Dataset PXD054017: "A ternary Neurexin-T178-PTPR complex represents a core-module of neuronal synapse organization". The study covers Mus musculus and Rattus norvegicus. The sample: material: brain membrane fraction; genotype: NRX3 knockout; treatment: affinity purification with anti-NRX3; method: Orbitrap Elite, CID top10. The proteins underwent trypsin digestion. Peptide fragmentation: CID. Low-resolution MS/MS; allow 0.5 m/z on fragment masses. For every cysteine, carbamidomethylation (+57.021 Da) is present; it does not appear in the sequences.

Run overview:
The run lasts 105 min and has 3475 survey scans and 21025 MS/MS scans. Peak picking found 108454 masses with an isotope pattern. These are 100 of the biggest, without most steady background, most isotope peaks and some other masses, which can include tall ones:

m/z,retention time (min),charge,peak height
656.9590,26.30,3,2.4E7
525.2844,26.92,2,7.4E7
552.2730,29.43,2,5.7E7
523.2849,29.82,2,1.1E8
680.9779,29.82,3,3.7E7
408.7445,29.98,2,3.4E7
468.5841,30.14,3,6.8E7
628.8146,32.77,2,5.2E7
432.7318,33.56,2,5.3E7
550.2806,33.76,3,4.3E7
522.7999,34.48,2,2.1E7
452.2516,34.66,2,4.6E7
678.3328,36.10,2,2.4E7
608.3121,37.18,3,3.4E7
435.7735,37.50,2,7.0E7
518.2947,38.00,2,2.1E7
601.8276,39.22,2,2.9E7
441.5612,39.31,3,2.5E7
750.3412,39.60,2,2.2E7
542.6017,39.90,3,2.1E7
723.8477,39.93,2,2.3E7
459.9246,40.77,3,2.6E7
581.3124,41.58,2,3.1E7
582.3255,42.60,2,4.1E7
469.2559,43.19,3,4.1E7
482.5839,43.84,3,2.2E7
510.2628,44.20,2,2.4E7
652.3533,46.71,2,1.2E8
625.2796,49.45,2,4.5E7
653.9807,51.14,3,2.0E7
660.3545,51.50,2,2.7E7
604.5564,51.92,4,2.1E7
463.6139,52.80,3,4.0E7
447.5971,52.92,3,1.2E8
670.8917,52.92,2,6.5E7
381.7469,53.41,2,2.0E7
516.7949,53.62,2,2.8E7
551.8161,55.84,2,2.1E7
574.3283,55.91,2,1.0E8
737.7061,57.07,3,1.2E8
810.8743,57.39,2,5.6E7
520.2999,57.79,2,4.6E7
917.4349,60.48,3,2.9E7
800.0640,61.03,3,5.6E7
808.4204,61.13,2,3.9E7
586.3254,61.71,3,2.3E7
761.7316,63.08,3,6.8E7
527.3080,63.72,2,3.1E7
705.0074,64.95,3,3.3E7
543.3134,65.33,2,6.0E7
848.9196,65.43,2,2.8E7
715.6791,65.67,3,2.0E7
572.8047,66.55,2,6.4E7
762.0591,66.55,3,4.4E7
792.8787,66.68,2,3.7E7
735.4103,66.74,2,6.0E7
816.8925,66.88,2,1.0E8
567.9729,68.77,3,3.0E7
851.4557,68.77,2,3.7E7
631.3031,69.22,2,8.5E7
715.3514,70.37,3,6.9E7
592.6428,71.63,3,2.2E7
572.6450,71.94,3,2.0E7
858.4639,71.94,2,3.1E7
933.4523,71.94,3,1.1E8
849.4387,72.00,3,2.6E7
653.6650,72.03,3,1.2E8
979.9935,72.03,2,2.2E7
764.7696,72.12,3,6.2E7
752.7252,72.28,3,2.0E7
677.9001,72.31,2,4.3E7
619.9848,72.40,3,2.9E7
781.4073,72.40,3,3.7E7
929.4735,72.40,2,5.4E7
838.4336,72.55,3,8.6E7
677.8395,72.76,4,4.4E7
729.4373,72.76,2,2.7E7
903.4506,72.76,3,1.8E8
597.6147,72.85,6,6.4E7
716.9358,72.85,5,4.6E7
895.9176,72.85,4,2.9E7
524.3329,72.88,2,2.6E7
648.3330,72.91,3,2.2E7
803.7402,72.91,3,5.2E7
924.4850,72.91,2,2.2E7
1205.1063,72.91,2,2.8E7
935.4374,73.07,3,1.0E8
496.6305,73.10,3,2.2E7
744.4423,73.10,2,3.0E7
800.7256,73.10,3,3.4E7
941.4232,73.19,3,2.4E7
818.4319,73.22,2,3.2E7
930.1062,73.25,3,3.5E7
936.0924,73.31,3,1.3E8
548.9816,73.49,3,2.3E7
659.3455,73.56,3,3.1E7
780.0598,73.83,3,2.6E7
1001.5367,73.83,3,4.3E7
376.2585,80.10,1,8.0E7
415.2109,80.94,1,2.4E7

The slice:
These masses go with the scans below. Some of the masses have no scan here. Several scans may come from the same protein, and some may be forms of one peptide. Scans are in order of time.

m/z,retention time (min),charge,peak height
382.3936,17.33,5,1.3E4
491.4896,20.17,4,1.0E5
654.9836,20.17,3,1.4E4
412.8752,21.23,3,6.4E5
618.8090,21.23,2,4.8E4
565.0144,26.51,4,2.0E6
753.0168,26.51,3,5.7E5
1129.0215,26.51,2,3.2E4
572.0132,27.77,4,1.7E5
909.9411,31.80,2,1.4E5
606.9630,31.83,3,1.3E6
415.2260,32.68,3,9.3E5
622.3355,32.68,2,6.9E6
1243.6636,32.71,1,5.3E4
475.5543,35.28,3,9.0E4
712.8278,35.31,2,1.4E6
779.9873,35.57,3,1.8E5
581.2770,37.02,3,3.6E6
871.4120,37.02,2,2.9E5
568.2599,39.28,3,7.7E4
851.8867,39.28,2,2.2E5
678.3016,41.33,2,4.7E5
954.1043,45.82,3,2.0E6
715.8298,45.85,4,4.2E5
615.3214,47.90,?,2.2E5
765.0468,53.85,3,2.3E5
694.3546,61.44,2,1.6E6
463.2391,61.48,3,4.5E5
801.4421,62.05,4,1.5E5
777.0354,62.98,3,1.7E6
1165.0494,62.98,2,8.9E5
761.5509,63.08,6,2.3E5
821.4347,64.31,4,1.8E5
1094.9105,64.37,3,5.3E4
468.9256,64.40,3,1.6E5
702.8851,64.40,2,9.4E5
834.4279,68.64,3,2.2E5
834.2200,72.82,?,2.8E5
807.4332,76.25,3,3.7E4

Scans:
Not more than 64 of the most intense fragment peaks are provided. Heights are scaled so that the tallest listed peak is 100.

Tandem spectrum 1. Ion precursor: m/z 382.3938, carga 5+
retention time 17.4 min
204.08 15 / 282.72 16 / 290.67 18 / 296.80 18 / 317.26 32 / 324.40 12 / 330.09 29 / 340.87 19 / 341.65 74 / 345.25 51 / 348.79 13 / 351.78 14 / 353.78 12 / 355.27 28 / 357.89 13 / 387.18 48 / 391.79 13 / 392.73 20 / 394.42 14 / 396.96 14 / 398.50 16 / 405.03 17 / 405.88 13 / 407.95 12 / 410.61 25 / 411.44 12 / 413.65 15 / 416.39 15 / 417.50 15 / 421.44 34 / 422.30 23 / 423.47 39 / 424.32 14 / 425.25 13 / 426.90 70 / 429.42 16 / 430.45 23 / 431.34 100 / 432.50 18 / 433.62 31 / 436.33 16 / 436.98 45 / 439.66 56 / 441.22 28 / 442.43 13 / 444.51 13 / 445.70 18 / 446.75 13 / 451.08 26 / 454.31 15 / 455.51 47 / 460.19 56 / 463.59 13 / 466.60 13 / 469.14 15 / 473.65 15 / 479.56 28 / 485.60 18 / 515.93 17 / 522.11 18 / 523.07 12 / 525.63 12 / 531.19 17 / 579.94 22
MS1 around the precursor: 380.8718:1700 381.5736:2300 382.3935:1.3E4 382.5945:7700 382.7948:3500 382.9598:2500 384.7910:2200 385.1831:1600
Plausible peptides: {"ADHMHSAHRPVTGGHLGK": "high, 99%"}
From: Frmpd3 (Frmpd3, A0A3G0YW97, Mus musculus)
Peaks accounted for:
ion	m/z
y2	204.08
y3	317.26
y11+++	387.18
y9++	433.62
y13+++	439.66
y4	454.31
y11++	579.94

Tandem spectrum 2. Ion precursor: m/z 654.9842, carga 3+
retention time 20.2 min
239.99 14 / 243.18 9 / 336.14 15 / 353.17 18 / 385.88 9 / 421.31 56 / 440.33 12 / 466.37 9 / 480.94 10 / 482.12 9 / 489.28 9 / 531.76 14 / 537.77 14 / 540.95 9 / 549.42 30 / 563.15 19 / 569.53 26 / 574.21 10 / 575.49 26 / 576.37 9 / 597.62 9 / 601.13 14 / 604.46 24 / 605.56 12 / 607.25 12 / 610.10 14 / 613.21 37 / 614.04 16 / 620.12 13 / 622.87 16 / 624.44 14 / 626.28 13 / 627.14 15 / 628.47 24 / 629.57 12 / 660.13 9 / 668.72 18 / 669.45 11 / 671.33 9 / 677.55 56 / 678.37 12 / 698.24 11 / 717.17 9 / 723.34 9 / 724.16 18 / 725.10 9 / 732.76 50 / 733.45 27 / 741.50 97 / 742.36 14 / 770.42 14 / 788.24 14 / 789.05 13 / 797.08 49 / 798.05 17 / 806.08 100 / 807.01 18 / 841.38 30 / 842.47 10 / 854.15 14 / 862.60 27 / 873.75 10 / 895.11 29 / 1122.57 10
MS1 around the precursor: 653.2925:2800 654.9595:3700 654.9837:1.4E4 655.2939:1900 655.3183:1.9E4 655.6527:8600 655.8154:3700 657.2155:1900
Plausible peptides: {"(-17.03)-QQLEQQQRENEEHKR": "high, 99%"}
From: Traf2 and NCK-interacting protein kinase (Tnik, P83510, Mus musculus)
Peaks accounted for:
ion	m/z
b2	239.99
b3-NH3	336.14
b3	353.17
y3	440.33
y8++	549.42
b5	610.10
y9++	613.21
b10-H2O++	624.44
y10++	677.55
y5 or b11++	698.24
y11++	741.50
y12-H2O++	797.08
y12++	806.08
y13++	862.60
b14++	895.11

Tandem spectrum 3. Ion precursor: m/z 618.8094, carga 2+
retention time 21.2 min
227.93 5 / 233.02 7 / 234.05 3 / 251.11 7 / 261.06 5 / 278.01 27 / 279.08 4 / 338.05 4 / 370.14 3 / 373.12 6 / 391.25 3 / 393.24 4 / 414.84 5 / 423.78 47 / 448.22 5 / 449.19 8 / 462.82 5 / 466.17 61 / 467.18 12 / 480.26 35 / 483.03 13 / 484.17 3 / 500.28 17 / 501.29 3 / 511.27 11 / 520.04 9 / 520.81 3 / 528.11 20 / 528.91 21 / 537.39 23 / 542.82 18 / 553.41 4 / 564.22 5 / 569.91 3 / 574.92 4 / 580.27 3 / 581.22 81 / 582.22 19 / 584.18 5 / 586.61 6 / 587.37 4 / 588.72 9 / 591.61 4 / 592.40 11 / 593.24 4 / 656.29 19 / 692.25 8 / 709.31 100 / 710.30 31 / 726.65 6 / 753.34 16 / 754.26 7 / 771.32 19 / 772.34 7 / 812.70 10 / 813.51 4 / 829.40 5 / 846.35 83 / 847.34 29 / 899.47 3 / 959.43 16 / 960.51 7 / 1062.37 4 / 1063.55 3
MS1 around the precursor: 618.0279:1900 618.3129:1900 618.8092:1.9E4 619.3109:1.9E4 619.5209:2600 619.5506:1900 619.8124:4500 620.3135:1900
Plausible peptides: {"YNIHKDQYR": "high, 99%"}
From: Regulating synaptic membrane exocytosis protein 1 (Rims1, Q99NE5, Mus musculus)
Peaks accounted for:
ion	m/z
b2-NH3	261.06
b2	278.01
y2	338.05
b3-H2O	373.12
b3	391.25
y6++	423.78
y3-H2O	448.22
y3-NH3	449.19
y3	466.17
y3 13C	467.18
y7++	480.26
b4	528.11
y8++	537.39
y4-NH3	564.22
y4	581.22
y4 13C	582.22
b5	656.29
y5-NH3	692.25
y5	709.31
y5 13C	710.30
b6-H2O	753.34
b6	771.32
b6 13C	772.34
y6-NH3	829.40
y6	846.35
y6 13C	847.34
b7	899.47
y7	959.43
y7 13C	960.51
b8	1062.37

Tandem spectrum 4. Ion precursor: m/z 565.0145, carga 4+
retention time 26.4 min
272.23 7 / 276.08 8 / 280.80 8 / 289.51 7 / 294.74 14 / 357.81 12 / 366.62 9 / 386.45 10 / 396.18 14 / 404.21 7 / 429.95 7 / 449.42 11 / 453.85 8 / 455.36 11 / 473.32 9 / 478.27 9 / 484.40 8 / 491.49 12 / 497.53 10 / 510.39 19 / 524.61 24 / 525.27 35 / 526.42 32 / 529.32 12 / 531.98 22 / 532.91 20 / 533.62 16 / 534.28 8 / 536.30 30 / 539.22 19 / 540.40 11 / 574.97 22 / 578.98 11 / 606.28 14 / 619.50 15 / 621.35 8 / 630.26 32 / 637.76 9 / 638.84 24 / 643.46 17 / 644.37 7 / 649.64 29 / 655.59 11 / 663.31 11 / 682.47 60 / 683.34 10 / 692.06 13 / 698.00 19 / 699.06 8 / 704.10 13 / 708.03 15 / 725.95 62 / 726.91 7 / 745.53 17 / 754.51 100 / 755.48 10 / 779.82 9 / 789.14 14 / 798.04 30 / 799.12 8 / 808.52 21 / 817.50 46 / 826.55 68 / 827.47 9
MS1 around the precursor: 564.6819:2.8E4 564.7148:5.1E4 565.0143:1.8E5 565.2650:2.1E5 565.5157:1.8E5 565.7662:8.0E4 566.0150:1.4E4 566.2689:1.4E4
Plausible peptides: {"FKQTTGSGSSQELDHEQYSK": "high, 99%"}
From: Regulating synaptic membrane exocytosis protein 1 (Rims1, Q99NE5, Mus musculus)
Peaks accounted for:
ion	m/z
b2	276.08
b3	404.21
y7++	453.85
b10++	491.49
y4	525.27
b5	606.28
y10++	638.84
b6	663.31
y11++	682.47
y12++	725.95
y13++	754.51
y14++	798.04
y15++	826.55

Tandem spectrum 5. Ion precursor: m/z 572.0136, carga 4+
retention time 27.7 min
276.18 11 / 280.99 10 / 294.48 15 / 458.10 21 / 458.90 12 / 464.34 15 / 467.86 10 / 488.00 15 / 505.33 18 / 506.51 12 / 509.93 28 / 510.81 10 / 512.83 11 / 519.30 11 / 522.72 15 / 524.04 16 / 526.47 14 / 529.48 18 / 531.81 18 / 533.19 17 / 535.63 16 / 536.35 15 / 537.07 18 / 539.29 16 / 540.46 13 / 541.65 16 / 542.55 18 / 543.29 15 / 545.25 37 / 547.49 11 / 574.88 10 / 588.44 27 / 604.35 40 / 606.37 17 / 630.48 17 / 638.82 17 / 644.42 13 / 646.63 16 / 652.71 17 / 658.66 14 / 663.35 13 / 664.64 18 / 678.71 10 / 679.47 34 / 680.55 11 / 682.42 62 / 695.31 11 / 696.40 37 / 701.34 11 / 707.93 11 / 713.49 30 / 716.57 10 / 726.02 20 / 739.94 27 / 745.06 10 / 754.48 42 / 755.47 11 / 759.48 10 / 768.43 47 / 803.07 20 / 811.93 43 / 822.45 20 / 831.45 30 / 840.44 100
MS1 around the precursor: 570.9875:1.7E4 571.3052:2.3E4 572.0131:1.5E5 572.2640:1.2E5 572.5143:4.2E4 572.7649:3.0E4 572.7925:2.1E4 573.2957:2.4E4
Plausible peptides: {"FKQTTGSGSSQELDHEQYS(+27.99)K": "low, 50%", "FKQTTGSGS(+27.99)SQELDHEQYSK": "very low, 15%", "FKQTTGSGSS(+27.99)QELDHEQYSK": "very low, 15%", "FKQTTGS(+27.99)GSSQELDHEQYSK": "very low, 10%"}
Positional isomers that this scan does not fully resolve.
From: Regulating synaptic membrane exocytosis protein 1 (Rims1, Q99NE5, Mus musculus)
Peaks accounted for, assuming the first:
ion	m/z
b2	276.18
b4	505.33
b5	606.37
y10++	652.71
b6	663.35
y5	682.42
y11++	696.40
y12++	739.94
y13++	768.43
y14++	811.93
y15++	840.44

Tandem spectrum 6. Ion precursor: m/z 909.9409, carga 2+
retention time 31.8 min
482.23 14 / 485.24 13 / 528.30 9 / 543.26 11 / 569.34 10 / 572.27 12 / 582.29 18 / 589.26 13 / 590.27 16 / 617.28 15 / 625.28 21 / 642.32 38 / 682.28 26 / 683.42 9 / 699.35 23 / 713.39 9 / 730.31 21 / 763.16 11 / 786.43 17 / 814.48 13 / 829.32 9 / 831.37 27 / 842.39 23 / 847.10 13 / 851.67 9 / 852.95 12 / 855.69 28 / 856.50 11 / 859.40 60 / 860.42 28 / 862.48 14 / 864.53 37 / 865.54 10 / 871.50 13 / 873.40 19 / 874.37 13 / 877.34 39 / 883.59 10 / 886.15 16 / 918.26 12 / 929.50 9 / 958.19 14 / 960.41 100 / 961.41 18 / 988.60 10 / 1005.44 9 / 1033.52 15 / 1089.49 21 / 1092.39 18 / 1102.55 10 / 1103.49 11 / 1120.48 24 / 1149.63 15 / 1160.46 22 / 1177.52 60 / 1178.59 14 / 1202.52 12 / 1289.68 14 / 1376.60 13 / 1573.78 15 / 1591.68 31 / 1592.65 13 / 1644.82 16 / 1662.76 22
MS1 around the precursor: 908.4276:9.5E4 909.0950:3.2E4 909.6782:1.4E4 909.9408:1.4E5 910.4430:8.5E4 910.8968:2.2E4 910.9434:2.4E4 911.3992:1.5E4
Plausible peptides: {"RASQSSLESSSGPPCIR": "high, 99%"}
From: Regulating synaptic membrane exocytosis protein 1 (Rims1, Q99NE5, Mus musculus)
Peaks accounted for:
ion	m/z
a6	589.26
b6	617.28
y5-NH3	625.28
y5	642.32
y6-NH3	682.28
y6-NH3 13C	683.42
y6	699.35
b7-NH3	713.39
b7	730.31
y7	786.43
b8-NH3	842.39
b8	859.40
b8 13C	860.42
y8	873.40
y8 13C	874.37
b9-NH3	929.50
y9	960.41
y9 13C	961.41
a10	1005.44
b10	1033.52
y10	1089.49
b11-H2O	1102.55
b11-NH3	1103.49
b11	1120.48
b12-NH3	1160.46
b12	1177.52
b12 13C	1178.59
y11	1202.52
y12	1289.68
y13	1376.60
y15	1591.68
y15 13C	1592.65
b16	1644.82
y16	1662.76

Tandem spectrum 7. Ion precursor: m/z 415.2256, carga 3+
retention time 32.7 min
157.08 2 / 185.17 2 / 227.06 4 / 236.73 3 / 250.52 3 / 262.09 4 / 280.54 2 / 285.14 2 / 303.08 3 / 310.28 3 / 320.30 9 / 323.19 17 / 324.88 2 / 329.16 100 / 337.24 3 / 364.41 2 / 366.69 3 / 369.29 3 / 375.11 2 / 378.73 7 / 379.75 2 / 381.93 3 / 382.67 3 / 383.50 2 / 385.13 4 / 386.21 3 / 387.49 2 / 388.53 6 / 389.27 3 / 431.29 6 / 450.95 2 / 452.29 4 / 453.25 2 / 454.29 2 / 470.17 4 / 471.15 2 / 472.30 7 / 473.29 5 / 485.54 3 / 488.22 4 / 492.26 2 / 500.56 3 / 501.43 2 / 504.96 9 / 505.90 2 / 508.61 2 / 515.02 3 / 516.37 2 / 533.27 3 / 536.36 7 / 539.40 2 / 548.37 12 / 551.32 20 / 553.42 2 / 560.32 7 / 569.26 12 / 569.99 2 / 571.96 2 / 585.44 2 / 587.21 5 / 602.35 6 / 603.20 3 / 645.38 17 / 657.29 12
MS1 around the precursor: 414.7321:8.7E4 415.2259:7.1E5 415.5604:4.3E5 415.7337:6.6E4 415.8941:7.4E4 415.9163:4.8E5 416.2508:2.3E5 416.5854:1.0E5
Plausible peptides: {"ATTLTVPEQQR": "high, 99%"}
From: Regulating synaptic membrane exocytosis protein 1 (Rims1, Q99NE5, Mus musculus)
Peaks accounted for:
ion	m/z
y2	303.08
y5-H2O++	320.30
y5++	329.16
y3	431.29
b5	488.22
y4	560.32
b6-H2O	569.26
y5	657.29

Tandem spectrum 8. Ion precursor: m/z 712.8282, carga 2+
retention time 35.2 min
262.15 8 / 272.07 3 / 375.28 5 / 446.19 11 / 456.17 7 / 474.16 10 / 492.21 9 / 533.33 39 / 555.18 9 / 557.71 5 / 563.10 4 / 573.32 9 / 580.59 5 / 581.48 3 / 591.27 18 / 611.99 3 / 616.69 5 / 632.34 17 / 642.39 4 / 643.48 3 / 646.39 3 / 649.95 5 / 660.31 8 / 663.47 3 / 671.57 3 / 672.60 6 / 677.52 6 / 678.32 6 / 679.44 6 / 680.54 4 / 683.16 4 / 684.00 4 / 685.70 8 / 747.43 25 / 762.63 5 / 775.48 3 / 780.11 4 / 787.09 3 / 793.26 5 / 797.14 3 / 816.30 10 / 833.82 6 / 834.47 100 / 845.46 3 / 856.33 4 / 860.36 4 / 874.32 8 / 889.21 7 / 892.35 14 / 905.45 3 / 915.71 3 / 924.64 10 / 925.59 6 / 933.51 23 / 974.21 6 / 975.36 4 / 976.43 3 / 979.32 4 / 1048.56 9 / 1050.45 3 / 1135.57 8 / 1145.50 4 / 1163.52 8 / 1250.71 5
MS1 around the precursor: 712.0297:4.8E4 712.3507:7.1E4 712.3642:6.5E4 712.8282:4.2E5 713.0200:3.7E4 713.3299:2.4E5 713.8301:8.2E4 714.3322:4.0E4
Plausible peptides: {"SSDSDVSDVSAISR": "high, 99%"}
From: Regulating synaptic membrane exocytosis protein 1 (Rims1, Q99NE5, Mus musculus)
Peaks accounted for:
ion	m/z
b3-H2O	272.07
y3	375.28
y4	446.19
b5-H2O	474.16
b5	492.21
y5	533.33
b6-H2O	573.32
b6	591.27
y6	632.34
b7-H2O	660.31
b7	678.32
y7	747.43
b8	793.26
y8	834.47
b9-H2O	874.32
b9	892.35
y9	933.51
b10	979.32
y10	1048.56
b11	1050.45
b12-H2O	1145.50
b12	1163.52

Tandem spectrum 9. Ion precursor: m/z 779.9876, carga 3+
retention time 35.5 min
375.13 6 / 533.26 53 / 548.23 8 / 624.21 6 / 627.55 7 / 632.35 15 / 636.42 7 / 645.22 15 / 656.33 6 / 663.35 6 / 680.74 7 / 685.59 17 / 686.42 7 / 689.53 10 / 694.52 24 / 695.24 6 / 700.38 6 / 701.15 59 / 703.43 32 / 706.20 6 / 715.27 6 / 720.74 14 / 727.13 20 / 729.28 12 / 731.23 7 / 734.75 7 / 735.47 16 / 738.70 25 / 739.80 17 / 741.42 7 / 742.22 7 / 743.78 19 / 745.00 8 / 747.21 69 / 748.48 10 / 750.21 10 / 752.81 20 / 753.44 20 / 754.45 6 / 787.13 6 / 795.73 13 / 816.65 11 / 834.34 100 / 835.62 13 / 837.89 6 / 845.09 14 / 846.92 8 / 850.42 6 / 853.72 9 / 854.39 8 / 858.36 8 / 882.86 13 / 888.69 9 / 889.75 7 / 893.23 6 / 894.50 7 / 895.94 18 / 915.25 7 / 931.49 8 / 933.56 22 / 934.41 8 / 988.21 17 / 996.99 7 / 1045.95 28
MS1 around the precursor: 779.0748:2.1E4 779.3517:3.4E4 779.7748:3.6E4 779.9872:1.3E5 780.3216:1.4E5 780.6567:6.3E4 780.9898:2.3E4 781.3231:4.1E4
Plausible peptides: {"SCDNASAKSS(+79.97)DSDVSDVSAISR": "very low, 35%", "SCDNAS(+79.97)AKSSDSDVSDVSAISR": "very low, 25%", "SCDNASAKS(+79.97)SDSDVSDVSAISR": "very low, 20%", "SCDNASAKSSDS(+79.97)DVSDVSAISR": "very low, 15%"}
Positional isomers that this scan does not fully resolve.
From: Regulating synaptic membrane exocytosis protein 1 (Rims1, Q99NE5, Mus musculus)
Peaks accounted for, assuming the first:
ion	m/z
y3	375.13
y5	533.26
b5	548.23
y6	632.35
b13++	703.43
b7	706.20
b14-H2O++ or y14-H2O++	743.78
y14++ or b14++	752.81
b8 or y8	834.34
y17-H3PO4++	846.92
b16++	853.72
b17-H3PO4++	854.39
y17++	895.94
y18++	931.49
y9 or b19-H3PO4++	933.56
y20-H3PO4++	996.99
y20++	1045.95

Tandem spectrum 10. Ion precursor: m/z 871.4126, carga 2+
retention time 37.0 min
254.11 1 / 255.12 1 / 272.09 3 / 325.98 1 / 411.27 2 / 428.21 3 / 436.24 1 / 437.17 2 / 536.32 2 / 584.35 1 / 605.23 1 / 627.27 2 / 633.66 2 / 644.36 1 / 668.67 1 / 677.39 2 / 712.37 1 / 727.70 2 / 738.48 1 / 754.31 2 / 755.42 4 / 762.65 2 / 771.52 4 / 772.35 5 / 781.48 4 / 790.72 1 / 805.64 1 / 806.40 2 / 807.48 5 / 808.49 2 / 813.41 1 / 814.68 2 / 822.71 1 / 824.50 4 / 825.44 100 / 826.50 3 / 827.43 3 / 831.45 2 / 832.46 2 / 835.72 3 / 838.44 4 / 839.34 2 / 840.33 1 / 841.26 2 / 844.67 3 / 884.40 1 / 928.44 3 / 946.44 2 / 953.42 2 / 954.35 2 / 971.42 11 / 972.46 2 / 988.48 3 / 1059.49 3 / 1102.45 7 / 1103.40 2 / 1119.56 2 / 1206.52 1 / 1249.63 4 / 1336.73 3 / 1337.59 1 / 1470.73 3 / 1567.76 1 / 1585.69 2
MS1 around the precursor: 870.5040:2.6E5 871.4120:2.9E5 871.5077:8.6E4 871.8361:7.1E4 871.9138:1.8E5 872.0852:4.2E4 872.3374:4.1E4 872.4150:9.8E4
Plausible peptides: {"LSSTSFMSEQSERPR": "high, 99%"}
From: Regulating synaptic membrane exocytosis protein 1 (Rims1, Q99NE5, Mus musculus)
Peaks accounted for:
ion	m/z
y2	272.09
y3	428.21
y11++	677.39
y6-NH3	755.42
y13++	771.52
y6	772.35
b8	841.26
y8-NH3	971.42
y8-NH3 13C	972.46
y8	988.48
y9-NH3	1102.45
y9-NH3 13C	1103.40
y10-NH3	1249.63
b13	1470.73

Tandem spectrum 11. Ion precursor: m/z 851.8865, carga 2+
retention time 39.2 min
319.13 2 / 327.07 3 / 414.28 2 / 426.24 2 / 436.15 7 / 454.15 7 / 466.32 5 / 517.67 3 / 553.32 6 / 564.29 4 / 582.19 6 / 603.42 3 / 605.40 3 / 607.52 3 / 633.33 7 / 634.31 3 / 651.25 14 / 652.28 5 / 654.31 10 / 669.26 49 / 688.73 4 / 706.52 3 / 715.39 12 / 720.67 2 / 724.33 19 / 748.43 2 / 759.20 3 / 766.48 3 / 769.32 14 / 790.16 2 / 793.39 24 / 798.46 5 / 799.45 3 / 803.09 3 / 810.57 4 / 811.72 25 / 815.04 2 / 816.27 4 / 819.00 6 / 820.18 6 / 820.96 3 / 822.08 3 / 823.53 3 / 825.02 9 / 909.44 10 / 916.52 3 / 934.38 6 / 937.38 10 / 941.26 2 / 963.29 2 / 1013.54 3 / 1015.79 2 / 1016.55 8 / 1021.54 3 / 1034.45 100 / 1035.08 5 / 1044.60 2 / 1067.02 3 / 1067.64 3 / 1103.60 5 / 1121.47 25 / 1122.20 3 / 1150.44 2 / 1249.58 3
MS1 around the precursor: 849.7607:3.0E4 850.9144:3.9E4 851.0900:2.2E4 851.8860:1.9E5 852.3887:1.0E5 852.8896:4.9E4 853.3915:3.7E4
Plausible peptides: {"(-17.03)-QGSPTQSPPADTSFGSR": "high, 99%"}
From: Regulating synaptic membrane exocytosis protein 1 (Rims1, Q99NE5, Mus musculus)
Peaks accounted for:
ion	m/z
y3	319.13
a5	426.24
b5-H2O	436.15
b5	454.15
y4	466.32
y10++	517.67
y5	553.32
b6-H2O	564.29
b6	582.19
b7-H2O	651.25
y6	654.31
b7	669.26
y14-H2O++	715.39
y14++	724.33
y7	769.32
b10	934.38
y9	937.38
y10	1034.45
y11	1121.47
b12	1150.44
y12	1249.58

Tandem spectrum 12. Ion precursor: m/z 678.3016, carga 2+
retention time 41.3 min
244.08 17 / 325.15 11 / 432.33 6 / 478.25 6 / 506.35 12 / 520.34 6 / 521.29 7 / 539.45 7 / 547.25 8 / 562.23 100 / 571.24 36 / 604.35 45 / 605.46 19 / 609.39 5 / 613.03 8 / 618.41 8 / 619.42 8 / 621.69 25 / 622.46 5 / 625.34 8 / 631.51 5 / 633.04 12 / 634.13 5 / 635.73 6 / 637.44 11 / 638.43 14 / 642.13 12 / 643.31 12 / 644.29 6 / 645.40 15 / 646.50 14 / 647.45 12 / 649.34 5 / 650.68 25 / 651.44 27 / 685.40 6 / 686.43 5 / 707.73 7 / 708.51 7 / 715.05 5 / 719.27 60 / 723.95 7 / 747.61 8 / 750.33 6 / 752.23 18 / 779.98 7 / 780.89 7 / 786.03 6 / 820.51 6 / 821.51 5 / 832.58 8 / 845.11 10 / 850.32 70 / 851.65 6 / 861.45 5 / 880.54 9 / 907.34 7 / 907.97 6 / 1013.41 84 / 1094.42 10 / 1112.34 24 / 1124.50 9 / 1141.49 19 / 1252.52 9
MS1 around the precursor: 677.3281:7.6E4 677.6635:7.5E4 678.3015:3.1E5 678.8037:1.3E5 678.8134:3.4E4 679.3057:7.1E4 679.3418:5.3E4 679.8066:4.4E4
Plausible peptides: {"LTQYMDGN(+0.98)GMPK": "high, 98%"}
From: Calcium/calmodulin-dependent protein kinase type II subunit delta (Camk2d, P15791, Rattus norvegicus)
Peaks accounted for:
ion	m/z
y2	244.08
b3-H2O	325.15
y4	432.33
a4	478.25
b4	506.35
y5	547.25
y10-H2O++	562.23
y10++	571.24
y6	604.35
y6 13C	605.46
a5	609.39
b5-H2O	619.42
y11++	621.69
b5	637.44
y7	719.27
b6	752.23
y8	850.32
b8-NH3	907.34
y9	1013.41
b10-H2O	1094.42
b10	1112.34
y10-NH3	1124.50
y10	1141.49

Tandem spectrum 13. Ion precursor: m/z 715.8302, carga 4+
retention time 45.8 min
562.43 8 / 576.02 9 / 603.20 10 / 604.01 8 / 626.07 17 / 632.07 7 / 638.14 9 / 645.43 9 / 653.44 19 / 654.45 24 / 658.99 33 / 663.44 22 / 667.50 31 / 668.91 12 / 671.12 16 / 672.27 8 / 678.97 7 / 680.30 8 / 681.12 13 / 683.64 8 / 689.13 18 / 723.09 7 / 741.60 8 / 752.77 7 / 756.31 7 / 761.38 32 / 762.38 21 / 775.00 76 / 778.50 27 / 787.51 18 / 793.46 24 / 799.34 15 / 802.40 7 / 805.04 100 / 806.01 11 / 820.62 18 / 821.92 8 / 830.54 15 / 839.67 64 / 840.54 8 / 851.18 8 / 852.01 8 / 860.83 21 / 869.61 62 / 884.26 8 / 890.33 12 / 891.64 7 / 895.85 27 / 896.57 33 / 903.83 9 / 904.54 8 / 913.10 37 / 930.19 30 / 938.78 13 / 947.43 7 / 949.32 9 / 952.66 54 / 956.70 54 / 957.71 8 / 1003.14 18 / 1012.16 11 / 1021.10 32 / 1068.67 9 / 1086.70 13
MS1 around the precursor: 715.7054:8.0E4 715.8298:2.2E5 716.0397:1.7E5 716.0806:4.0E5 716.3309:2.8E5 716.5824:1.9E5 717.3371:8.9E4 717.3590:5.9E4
Plausible peptides: {"SSSSVQLMESSESTNTTIEDEDTKVR": "fairly high, 90%"}
From: calcium/calmodulin-dependent protein kinase (Camk2a, A0A8I6AKH1, Rattus norvegicus)
Peaks accounted for:
ion	m/z
y13++	761.38
b8-H2O	802.40
y14++	805.04
y15++	869.61
y16++	913.10
y17-H2O++	947.43
b9	949.32
y17++	956.70
y18++	1021.10
y19++	1086.70

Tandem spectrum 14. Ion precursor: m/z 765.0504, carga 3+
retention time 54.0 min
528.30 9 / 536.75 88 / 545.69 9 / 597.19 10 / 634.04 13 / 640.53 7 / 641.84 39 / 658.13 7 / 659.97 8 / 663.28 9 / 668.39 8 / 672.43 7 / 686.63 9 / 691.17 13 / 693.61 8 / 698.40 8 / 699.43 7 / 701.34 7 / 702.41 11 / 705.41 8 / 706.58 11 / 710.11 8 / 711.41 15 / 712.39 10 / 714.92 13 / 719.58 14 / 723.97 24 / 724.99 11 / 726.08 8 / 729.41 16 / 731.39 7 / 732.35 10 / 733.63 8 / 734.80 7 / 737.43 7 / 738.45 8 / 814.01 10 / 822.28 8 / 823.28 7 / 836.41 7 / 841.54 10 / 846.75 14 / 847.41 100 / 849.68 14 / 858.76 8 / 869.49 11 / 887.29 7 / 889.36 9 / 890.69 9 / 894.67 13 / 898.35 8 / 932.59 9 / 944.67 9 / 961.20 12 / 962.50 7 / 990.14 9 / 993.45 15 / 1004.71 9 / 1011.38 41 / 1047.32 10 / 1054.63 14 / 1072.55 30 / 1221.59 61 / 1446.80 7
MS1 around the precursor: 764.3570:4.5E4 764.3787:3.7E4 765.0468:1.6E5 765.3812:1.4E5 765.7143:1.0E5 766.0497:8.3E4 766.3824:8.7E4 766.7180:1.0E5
Plausible peptides: {"LQTHDESSLPLPQPSPFM(+15.99)PR": "fairly high, 90%"}
From: Regulating synaptic membrane exocytosis protein 1 (Rims1, Q99NE5, Mus musculus)
Peaks accounted for:
ion	m/z
y9++	536.75
y11++	641.84
b12++	659.97
y5	663.28
y12++	698.40
b13-H2O++	714.92
b13++	723.97
y6-H2O	732.35
y7	847.41
b8	898.35
b9-H2O	993.45
b9 or b18++	1011.38
y9	1072.55
b11	1221.59
b13	1446.80

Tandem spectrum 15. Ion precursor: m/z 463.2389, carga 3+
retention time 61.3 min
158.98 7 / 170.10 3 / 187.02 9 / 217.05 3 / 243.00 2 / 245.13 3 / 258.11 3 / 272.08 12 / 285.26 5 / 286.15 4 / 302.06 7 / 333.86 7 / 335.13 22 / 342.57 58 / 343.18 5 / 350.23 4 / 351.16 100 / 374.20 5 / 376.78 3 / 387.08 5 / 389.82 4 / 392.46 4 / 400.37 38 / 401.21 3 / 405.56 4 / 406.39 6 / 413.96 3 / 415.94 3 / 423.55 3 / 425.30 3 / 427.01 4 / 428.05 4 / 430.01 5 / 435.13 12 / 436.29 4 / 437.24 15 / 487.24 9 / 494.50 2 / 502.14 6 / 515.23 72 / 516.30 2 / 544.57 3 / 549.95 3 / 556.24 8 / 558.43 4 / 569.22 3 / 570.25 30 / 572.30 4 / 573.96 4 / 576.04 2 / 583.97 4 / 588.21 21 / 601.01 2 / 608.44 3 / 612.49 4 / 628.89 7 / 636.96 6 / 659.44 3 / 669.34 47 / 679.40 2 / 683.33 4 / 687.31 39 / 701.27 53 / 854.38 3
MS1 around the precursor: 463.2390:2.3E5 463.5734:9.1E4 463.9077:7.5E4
Plausible peptides: {"MLEITVWDQPR": "high, 99%"}
From: Regulating synaptic membrane exocytosis protein 1 (Rims1, Q99NE5, Mus musculus)
Peaks accounted for:
ion	m/z
imm(W)	158.98
b2	245.13
y2	272.08
b6-H2O++	335.13
y5++	351.16
b3	374.20
y3 or y6++	400.37
b7++	437.24
b4	487.24
y4	515.23
y4 13C	516.30
b5-H2O	570.25
y9++	572.30
b5	588.21
y10++	628.89
b6-H2O	669.34
b6	687.31
y5	701.27

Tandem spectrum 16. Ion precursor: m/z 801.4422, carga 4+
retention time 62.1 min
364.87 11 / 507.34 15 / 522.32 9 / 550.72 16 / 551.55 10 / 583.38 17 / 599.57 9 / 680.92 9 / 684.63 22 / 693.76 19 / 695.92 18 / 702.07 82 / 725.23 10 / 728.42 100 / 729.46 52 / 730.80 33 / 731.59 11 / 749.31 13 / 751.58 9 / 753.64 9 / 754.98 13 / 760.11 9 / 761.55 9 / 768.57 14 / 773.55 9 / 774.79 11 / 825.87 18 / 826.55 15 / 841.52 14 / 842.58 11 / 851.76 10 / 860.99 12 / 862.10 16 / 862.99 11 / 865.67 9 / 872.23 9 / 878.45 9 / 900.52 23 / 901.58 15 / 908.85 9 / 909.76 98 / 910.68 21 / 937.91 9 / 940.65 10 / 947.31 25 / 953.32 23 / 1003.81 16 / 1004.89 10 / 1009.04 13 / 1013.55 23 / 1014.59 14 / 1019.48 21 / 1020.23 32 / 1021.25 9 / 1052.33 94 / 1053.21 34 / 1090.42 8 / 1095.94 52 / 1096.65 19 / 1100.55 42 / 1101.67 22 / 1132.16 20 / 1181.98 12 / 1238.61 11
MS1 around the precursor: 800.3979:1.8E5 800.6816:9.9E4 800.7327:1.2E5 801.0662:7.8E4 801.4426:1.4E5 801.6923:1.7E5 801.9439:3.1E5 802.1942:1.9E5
Plausible peptides: {"MERPSISVISPTSPGALKDAPQVLPGQLSVK": "fairly high, 90%"}
From: Regulating synaptic membrane exocytosis protein 1 (Rims1, Q99NE5, Mus musculus)
Peaks accounted for:
ion	m/z
y7++	364.87
b9++	507.34
y11++ or b5-H2O	583.38
b11++	599.57
y21+++	702.07
y7	728.42
y7 13C	729.46
y22+++	730.80
b15-H2O++	761.55
y8	841.52
y17++	860.99
b8	900.52
b8 13C	901.58
y18++	909.76
y9	940.65
y19++	953.32
y20++	1003.81
b9	1013.55
b9 13C	1014.59
y21++	1052.33
y22++	1095.94
b10	1100.55
b10 13C	1101.67
b22++	1132.16
b23++	1181.98

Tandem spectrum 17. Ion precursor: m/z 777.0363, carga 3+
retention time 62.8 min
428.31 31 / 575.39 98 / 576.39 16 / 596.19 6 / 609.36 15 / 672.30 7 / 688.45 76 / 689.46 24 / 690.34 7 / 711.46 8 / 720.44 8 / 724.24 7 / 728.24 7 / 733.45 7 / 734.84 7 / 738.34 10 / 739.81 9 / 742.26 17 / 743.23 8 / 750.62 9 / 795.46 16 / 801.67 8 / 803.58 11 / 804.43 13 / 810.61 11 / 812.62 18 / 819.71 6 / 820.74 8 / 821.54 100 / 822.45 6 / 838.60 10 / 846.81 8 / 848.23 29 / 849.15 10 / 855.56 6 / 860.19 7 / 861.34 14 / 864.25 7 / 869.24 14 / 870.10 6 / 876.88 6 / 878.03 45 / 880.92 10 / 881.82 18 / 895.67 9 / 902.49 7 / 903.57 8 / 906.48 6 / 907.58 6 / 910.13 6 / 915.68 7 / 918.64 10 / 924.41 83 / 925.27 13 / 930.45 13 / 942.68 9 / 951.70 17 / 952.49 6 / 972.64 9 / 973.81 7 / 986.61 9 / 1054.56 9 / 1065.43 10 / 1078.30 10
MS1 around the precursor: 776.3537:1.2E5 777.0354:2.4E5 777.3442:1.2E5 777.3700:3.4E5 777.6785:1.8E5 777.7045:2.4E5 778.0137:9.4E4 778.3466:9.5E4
Plausible peptides: {"ESTDGSINSYSSEGNLIFPGVR": "fairly high, 90%"}
From: Regulating synaptic membrane exocytosis protein 1 (Rims1, Q99NE5, Mus musculus)
Peaks accounted for:
ion	m/z
y4	428.31
y5	575.39
y5 13C	576.39
b7-H2O	672.30
y6	688.45
y6 13C	689.46
y7	801.67
b8	804.43
y15++	820.74
b16++	821.54
b17++	878.03
y8	915.68
b18-H2O++	942.68
b18++	951.70
y9	972.64
y9 13C	973.81
b10	1054.56
b21++	1078.30

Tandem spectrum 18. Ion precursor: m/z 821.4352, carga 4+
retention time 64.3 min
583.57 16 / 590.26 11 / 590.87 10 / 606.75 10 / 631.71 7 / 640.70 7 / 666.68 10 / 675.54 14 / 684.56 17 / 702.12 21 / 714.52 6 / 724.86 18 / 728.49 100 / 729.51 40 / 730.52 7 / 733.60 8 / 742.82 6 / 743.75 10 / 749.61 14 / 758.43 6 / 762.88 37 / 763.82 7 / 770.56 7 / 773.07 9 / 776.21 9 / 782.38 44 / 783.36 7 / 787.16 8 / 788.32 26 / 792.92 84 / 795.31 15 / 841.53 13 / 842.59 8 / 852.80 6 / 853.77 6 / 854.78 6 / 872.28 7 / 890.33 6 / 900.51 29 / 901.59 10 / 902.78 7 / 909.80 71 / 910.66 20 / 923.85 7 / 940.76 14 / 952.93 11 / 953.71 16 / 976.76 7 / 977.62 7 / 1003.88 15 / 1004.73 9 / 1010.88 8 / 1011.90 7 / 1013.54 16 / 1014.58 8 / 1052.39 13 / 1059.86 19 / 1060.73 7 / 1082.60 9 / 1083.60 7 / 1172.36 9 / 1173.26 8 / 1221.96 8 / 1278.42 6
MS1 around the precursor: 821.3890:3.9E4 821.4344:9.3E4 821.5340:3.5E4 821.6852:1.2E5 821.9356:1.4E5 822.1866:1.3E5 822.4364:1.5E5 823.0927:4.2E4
Against scan 16, the neutral mass is about 79.97 Da heavier. Shared peaks include that scan's b8, y7, y8, y18++, y20++, y21++ and y21+++. Shifted by that mass, divided by the ion's charge: scan 16's b22++ to 1172.36, b23++ to 1221.96.
Plausible peptides: {"MERPSISVIS(+79.97)PTSPGALKDAPQVLPGQLSVK": "fairly high, 85%"}
From: Regulating synaptic membrane exocytosis protein 1 (Rims1, Q99NE5, Mus musculus)
Peaks accounted for:
ion	m/z
y11++	583.57
b13-H3PO4++	684.56
y21+++	702.12
b6	714.52
y7	728.49
y7 13C	729.51
y8	841.53
y8 13C	842.59
b8	900.51
b8 13C	901.59
y18++	909.80
y20++	1003.88
b9 or b29+++	1013.54
y21++	1052.39
b20++	1059.86
b10-H3PO4	1082.60
b10-H3PO4 13C	1083.60
b22++	1172.36
b23++	1221.96

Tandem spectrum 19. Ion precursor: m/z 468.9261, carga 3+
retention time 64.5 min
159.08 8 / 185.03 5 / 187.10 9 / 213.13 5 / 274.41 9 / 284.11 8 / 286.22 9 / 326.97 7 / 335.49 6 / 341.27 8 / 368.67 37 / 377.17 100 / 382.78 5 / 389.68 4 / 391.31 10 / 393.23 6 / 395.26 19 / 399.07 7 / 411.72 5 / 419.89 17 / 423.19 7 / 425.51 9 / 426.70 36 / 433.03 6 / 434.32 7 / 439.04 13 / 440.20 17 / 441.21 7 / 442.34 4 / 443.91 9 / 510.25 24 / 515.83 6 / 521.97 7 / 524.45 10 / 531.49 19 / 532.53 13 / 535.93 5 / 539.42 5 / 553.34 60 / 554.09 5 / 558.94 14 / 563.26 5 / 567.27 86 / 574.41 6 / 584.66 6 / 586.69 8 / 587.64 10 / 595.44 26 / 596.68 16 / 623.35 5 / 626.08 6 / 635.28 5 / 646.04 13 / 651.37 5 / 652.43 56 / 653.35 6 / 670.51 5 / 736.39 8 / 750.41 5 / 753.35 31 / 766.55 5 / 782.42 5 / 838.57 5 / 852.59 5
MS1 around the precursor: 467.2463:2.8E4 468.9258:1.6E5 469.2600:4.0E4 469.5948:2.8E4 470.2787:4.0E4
Plausible peptides: {"VLQVIVWGDYGR": "high, 99%"}
From: Regulating synaptic membrane exocytosis protein 1 (Rims1, Q99NE5, Mus musculus) (or a close relative)
Peaks accounted for:
ion	m/z
imm(W)	159.08
b2	213.13
y5++	284.11
b3	341.27
y6++ or y3-H2O	377.17
y3	395.26
b7++	419.89
y7++	426.70
b4	440.20
b4 13C	441.21
y4	510.25
b5	553.34
y5	567.27
b6	652.43
y6	753.35
b7	838.57

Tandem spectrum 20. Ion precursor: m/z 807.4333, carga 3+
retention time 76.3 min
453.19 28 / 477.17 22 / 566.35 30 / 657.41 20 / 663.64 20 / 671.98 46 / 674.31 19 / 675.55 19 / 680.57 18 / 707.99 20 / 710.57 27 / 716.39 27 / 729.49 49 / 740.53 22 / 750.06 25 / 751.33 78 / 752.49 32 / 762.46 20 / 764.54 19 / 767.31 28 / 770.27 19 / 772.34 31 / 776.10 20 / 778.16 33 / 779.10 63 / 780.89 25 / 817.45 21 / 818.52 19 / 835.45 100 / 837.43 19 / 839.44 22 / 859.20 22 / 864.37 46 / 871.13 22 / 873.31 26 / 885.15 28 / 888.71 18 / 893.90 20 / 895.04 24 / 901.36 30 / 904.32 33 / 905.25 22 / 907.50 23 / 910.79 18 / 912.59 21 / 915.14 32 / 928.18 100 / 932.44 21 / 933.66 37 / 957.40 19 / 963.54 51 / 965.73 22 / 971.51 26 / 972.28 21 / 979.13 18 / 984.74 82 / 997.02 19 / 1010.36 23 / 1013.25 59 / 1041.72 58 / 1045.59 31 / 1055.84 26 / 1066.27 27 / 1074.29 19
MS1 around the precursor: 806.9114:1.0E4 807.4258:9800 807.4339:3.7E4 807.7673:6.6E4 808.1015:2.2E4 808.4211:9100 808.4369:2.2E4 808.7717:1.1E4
Plausible peptides: {"(-17.03)-QLEVINAIVDPSLNLDLLMGNR": "fairly high, 90%"}
From: Centrosomal protein of 170 kDa protein B (Cep170b, Q80U49, Mus musculus)
Peaks accounted for:
ion	m/z
b4	453.19
y4	477.17
b5	566.35
y12++	671.98
y13++	729.49
b7	751.33
b7 13C	752.49
y14++	779.10
y15++	835.45
b8	864.37
y16++	871.13
y17++	928.18
b9	963.54
y18++	984.74
y9	1045.59

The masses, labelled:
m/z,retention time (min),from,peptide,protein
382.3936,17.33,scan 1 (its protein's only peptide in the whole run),ADHMHSAHRPVTGGHLGK,Frmpd3 (rests on one peptide)
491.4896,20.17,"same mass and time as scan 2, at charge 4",(-17.03)-QQLEQQQRENEEHKR,Tnik
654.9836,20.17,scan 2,(-17.03)-QQLEQQQRENEEHKR,Tnik
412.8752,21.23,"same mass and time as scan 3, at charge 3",YNIHKDQYR,Rims1
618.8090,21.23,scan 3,YNIHKDQYR,Rims1
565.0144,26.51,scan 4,FKQTTGSGSSQELDHEQYSK,Rims1
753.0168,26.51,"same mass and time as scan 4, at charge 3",FKQTTGSGSSQELDHEQYSK,Rims1
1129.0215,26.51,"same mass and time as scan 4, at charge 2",FKQTTGSGSSQELDHEQYSK,Rims1
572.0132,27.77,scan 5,FKQTTGSGSSQELDHEQYS(+27.99)K (site uncertain),Rims1
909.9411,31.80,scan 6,RASQSSLESSSGPPCIR,Rims1
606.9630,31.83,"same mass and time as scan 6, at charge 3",RASQSSLESSSGPPCIR,Rims1
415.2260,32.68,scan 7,ATTLTVPEQQR,Rims1
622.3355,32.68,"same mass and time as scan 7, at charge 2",ATTLTVPEQQR,Rims1
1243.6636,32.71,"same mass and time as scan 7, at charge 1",ATTLTVPEQQR,Rims1
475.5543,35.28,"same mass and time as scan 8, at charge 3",SSDSDVSDVSAISR,Rims1
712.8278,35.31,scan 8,SSDSDVSDVSAISR,Rims1
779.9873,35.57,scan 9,SCDNASAKSS(+79.97)DSDVSDVSAISR (site uncertain),Rims1
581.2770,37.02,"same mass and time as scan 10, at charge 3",LSSTSFMSEQSERPR,Rims1
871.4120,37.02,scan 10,LSSTSFMSEQSERPR,Rims1
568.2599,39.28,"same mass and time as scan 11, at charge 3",(-17.03)-QGSPTQSPPADTSFGSR,Rims1
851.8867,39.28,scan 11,(-17.03)-QGSPTQSPPADTSFGSR,Rims1
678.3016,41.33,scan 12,LTQYMDGN(+0.98)GMPK,Camk2d
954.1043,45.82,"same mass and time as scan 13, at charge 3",SSSSVQLMESSESTNTTIEDEDTKVR,Camk2a
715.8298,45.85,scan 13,SSSSVQLMESSESTNTTIEDEDTKVR,Camk2a
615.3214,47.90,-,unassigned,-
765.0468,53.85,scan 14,LQTHDESSLPLPQPSPFM(+15.99)PR,Rims1
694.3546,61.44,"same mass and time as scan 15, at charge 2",MLEITVWDQPR,Rims1
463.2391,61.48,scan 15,MLEITVWDQPR,Rims1
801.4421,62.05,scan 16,MERPSISVISPTSPGALKDAPQVLPGQLSVK,Rims1
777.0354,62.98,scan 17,ESTDGSINSYSSEGNLIFPGVR,Rims1
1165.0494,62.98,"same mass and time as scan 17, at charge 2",ESTDGSINSYSSEGNLIFPGVR,Rims1
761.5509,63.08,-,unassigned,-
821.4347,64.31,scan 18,MERPSISVIS(+79.97)PTSPGALKDAPQVLPGQLSVK,Rims1
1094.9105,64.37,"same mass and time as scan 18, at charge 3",MERPSISVIS(+79.97)PTSPGALKDAPQVLPGQLSVK,Rims1
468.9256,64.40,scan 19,VLQVIVWGDYGR,Rims1 (or a close relative)
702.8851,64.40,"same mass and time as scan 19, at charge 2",VLQVIVWGDYGR,Rims1 (or a close relative)
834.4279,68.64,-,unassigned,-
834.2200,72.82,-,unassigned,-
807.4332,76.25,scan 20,(-17.03)-QLEVINAIVDPSLNLDLLMGNR,Cep170b

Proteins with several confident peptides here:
- Scans 3, 4, 5, 6, 7, 8, 9, 10, 11, 14, 15, 16, 17, 18 and 19: 13 peptides of Regulating synaptic membrane exocytosis protein 1 (Rims1, Q99NE5, Mus musculus). These scans cover residues 554-584, 662-672, 702-721, 770-780, 1021-1037, 1073-1123, 1130-1144, 1259-1280, 1389-1400 and 1446-1462 of its 1463 residues. 1 of the peptides could also come from a close relative.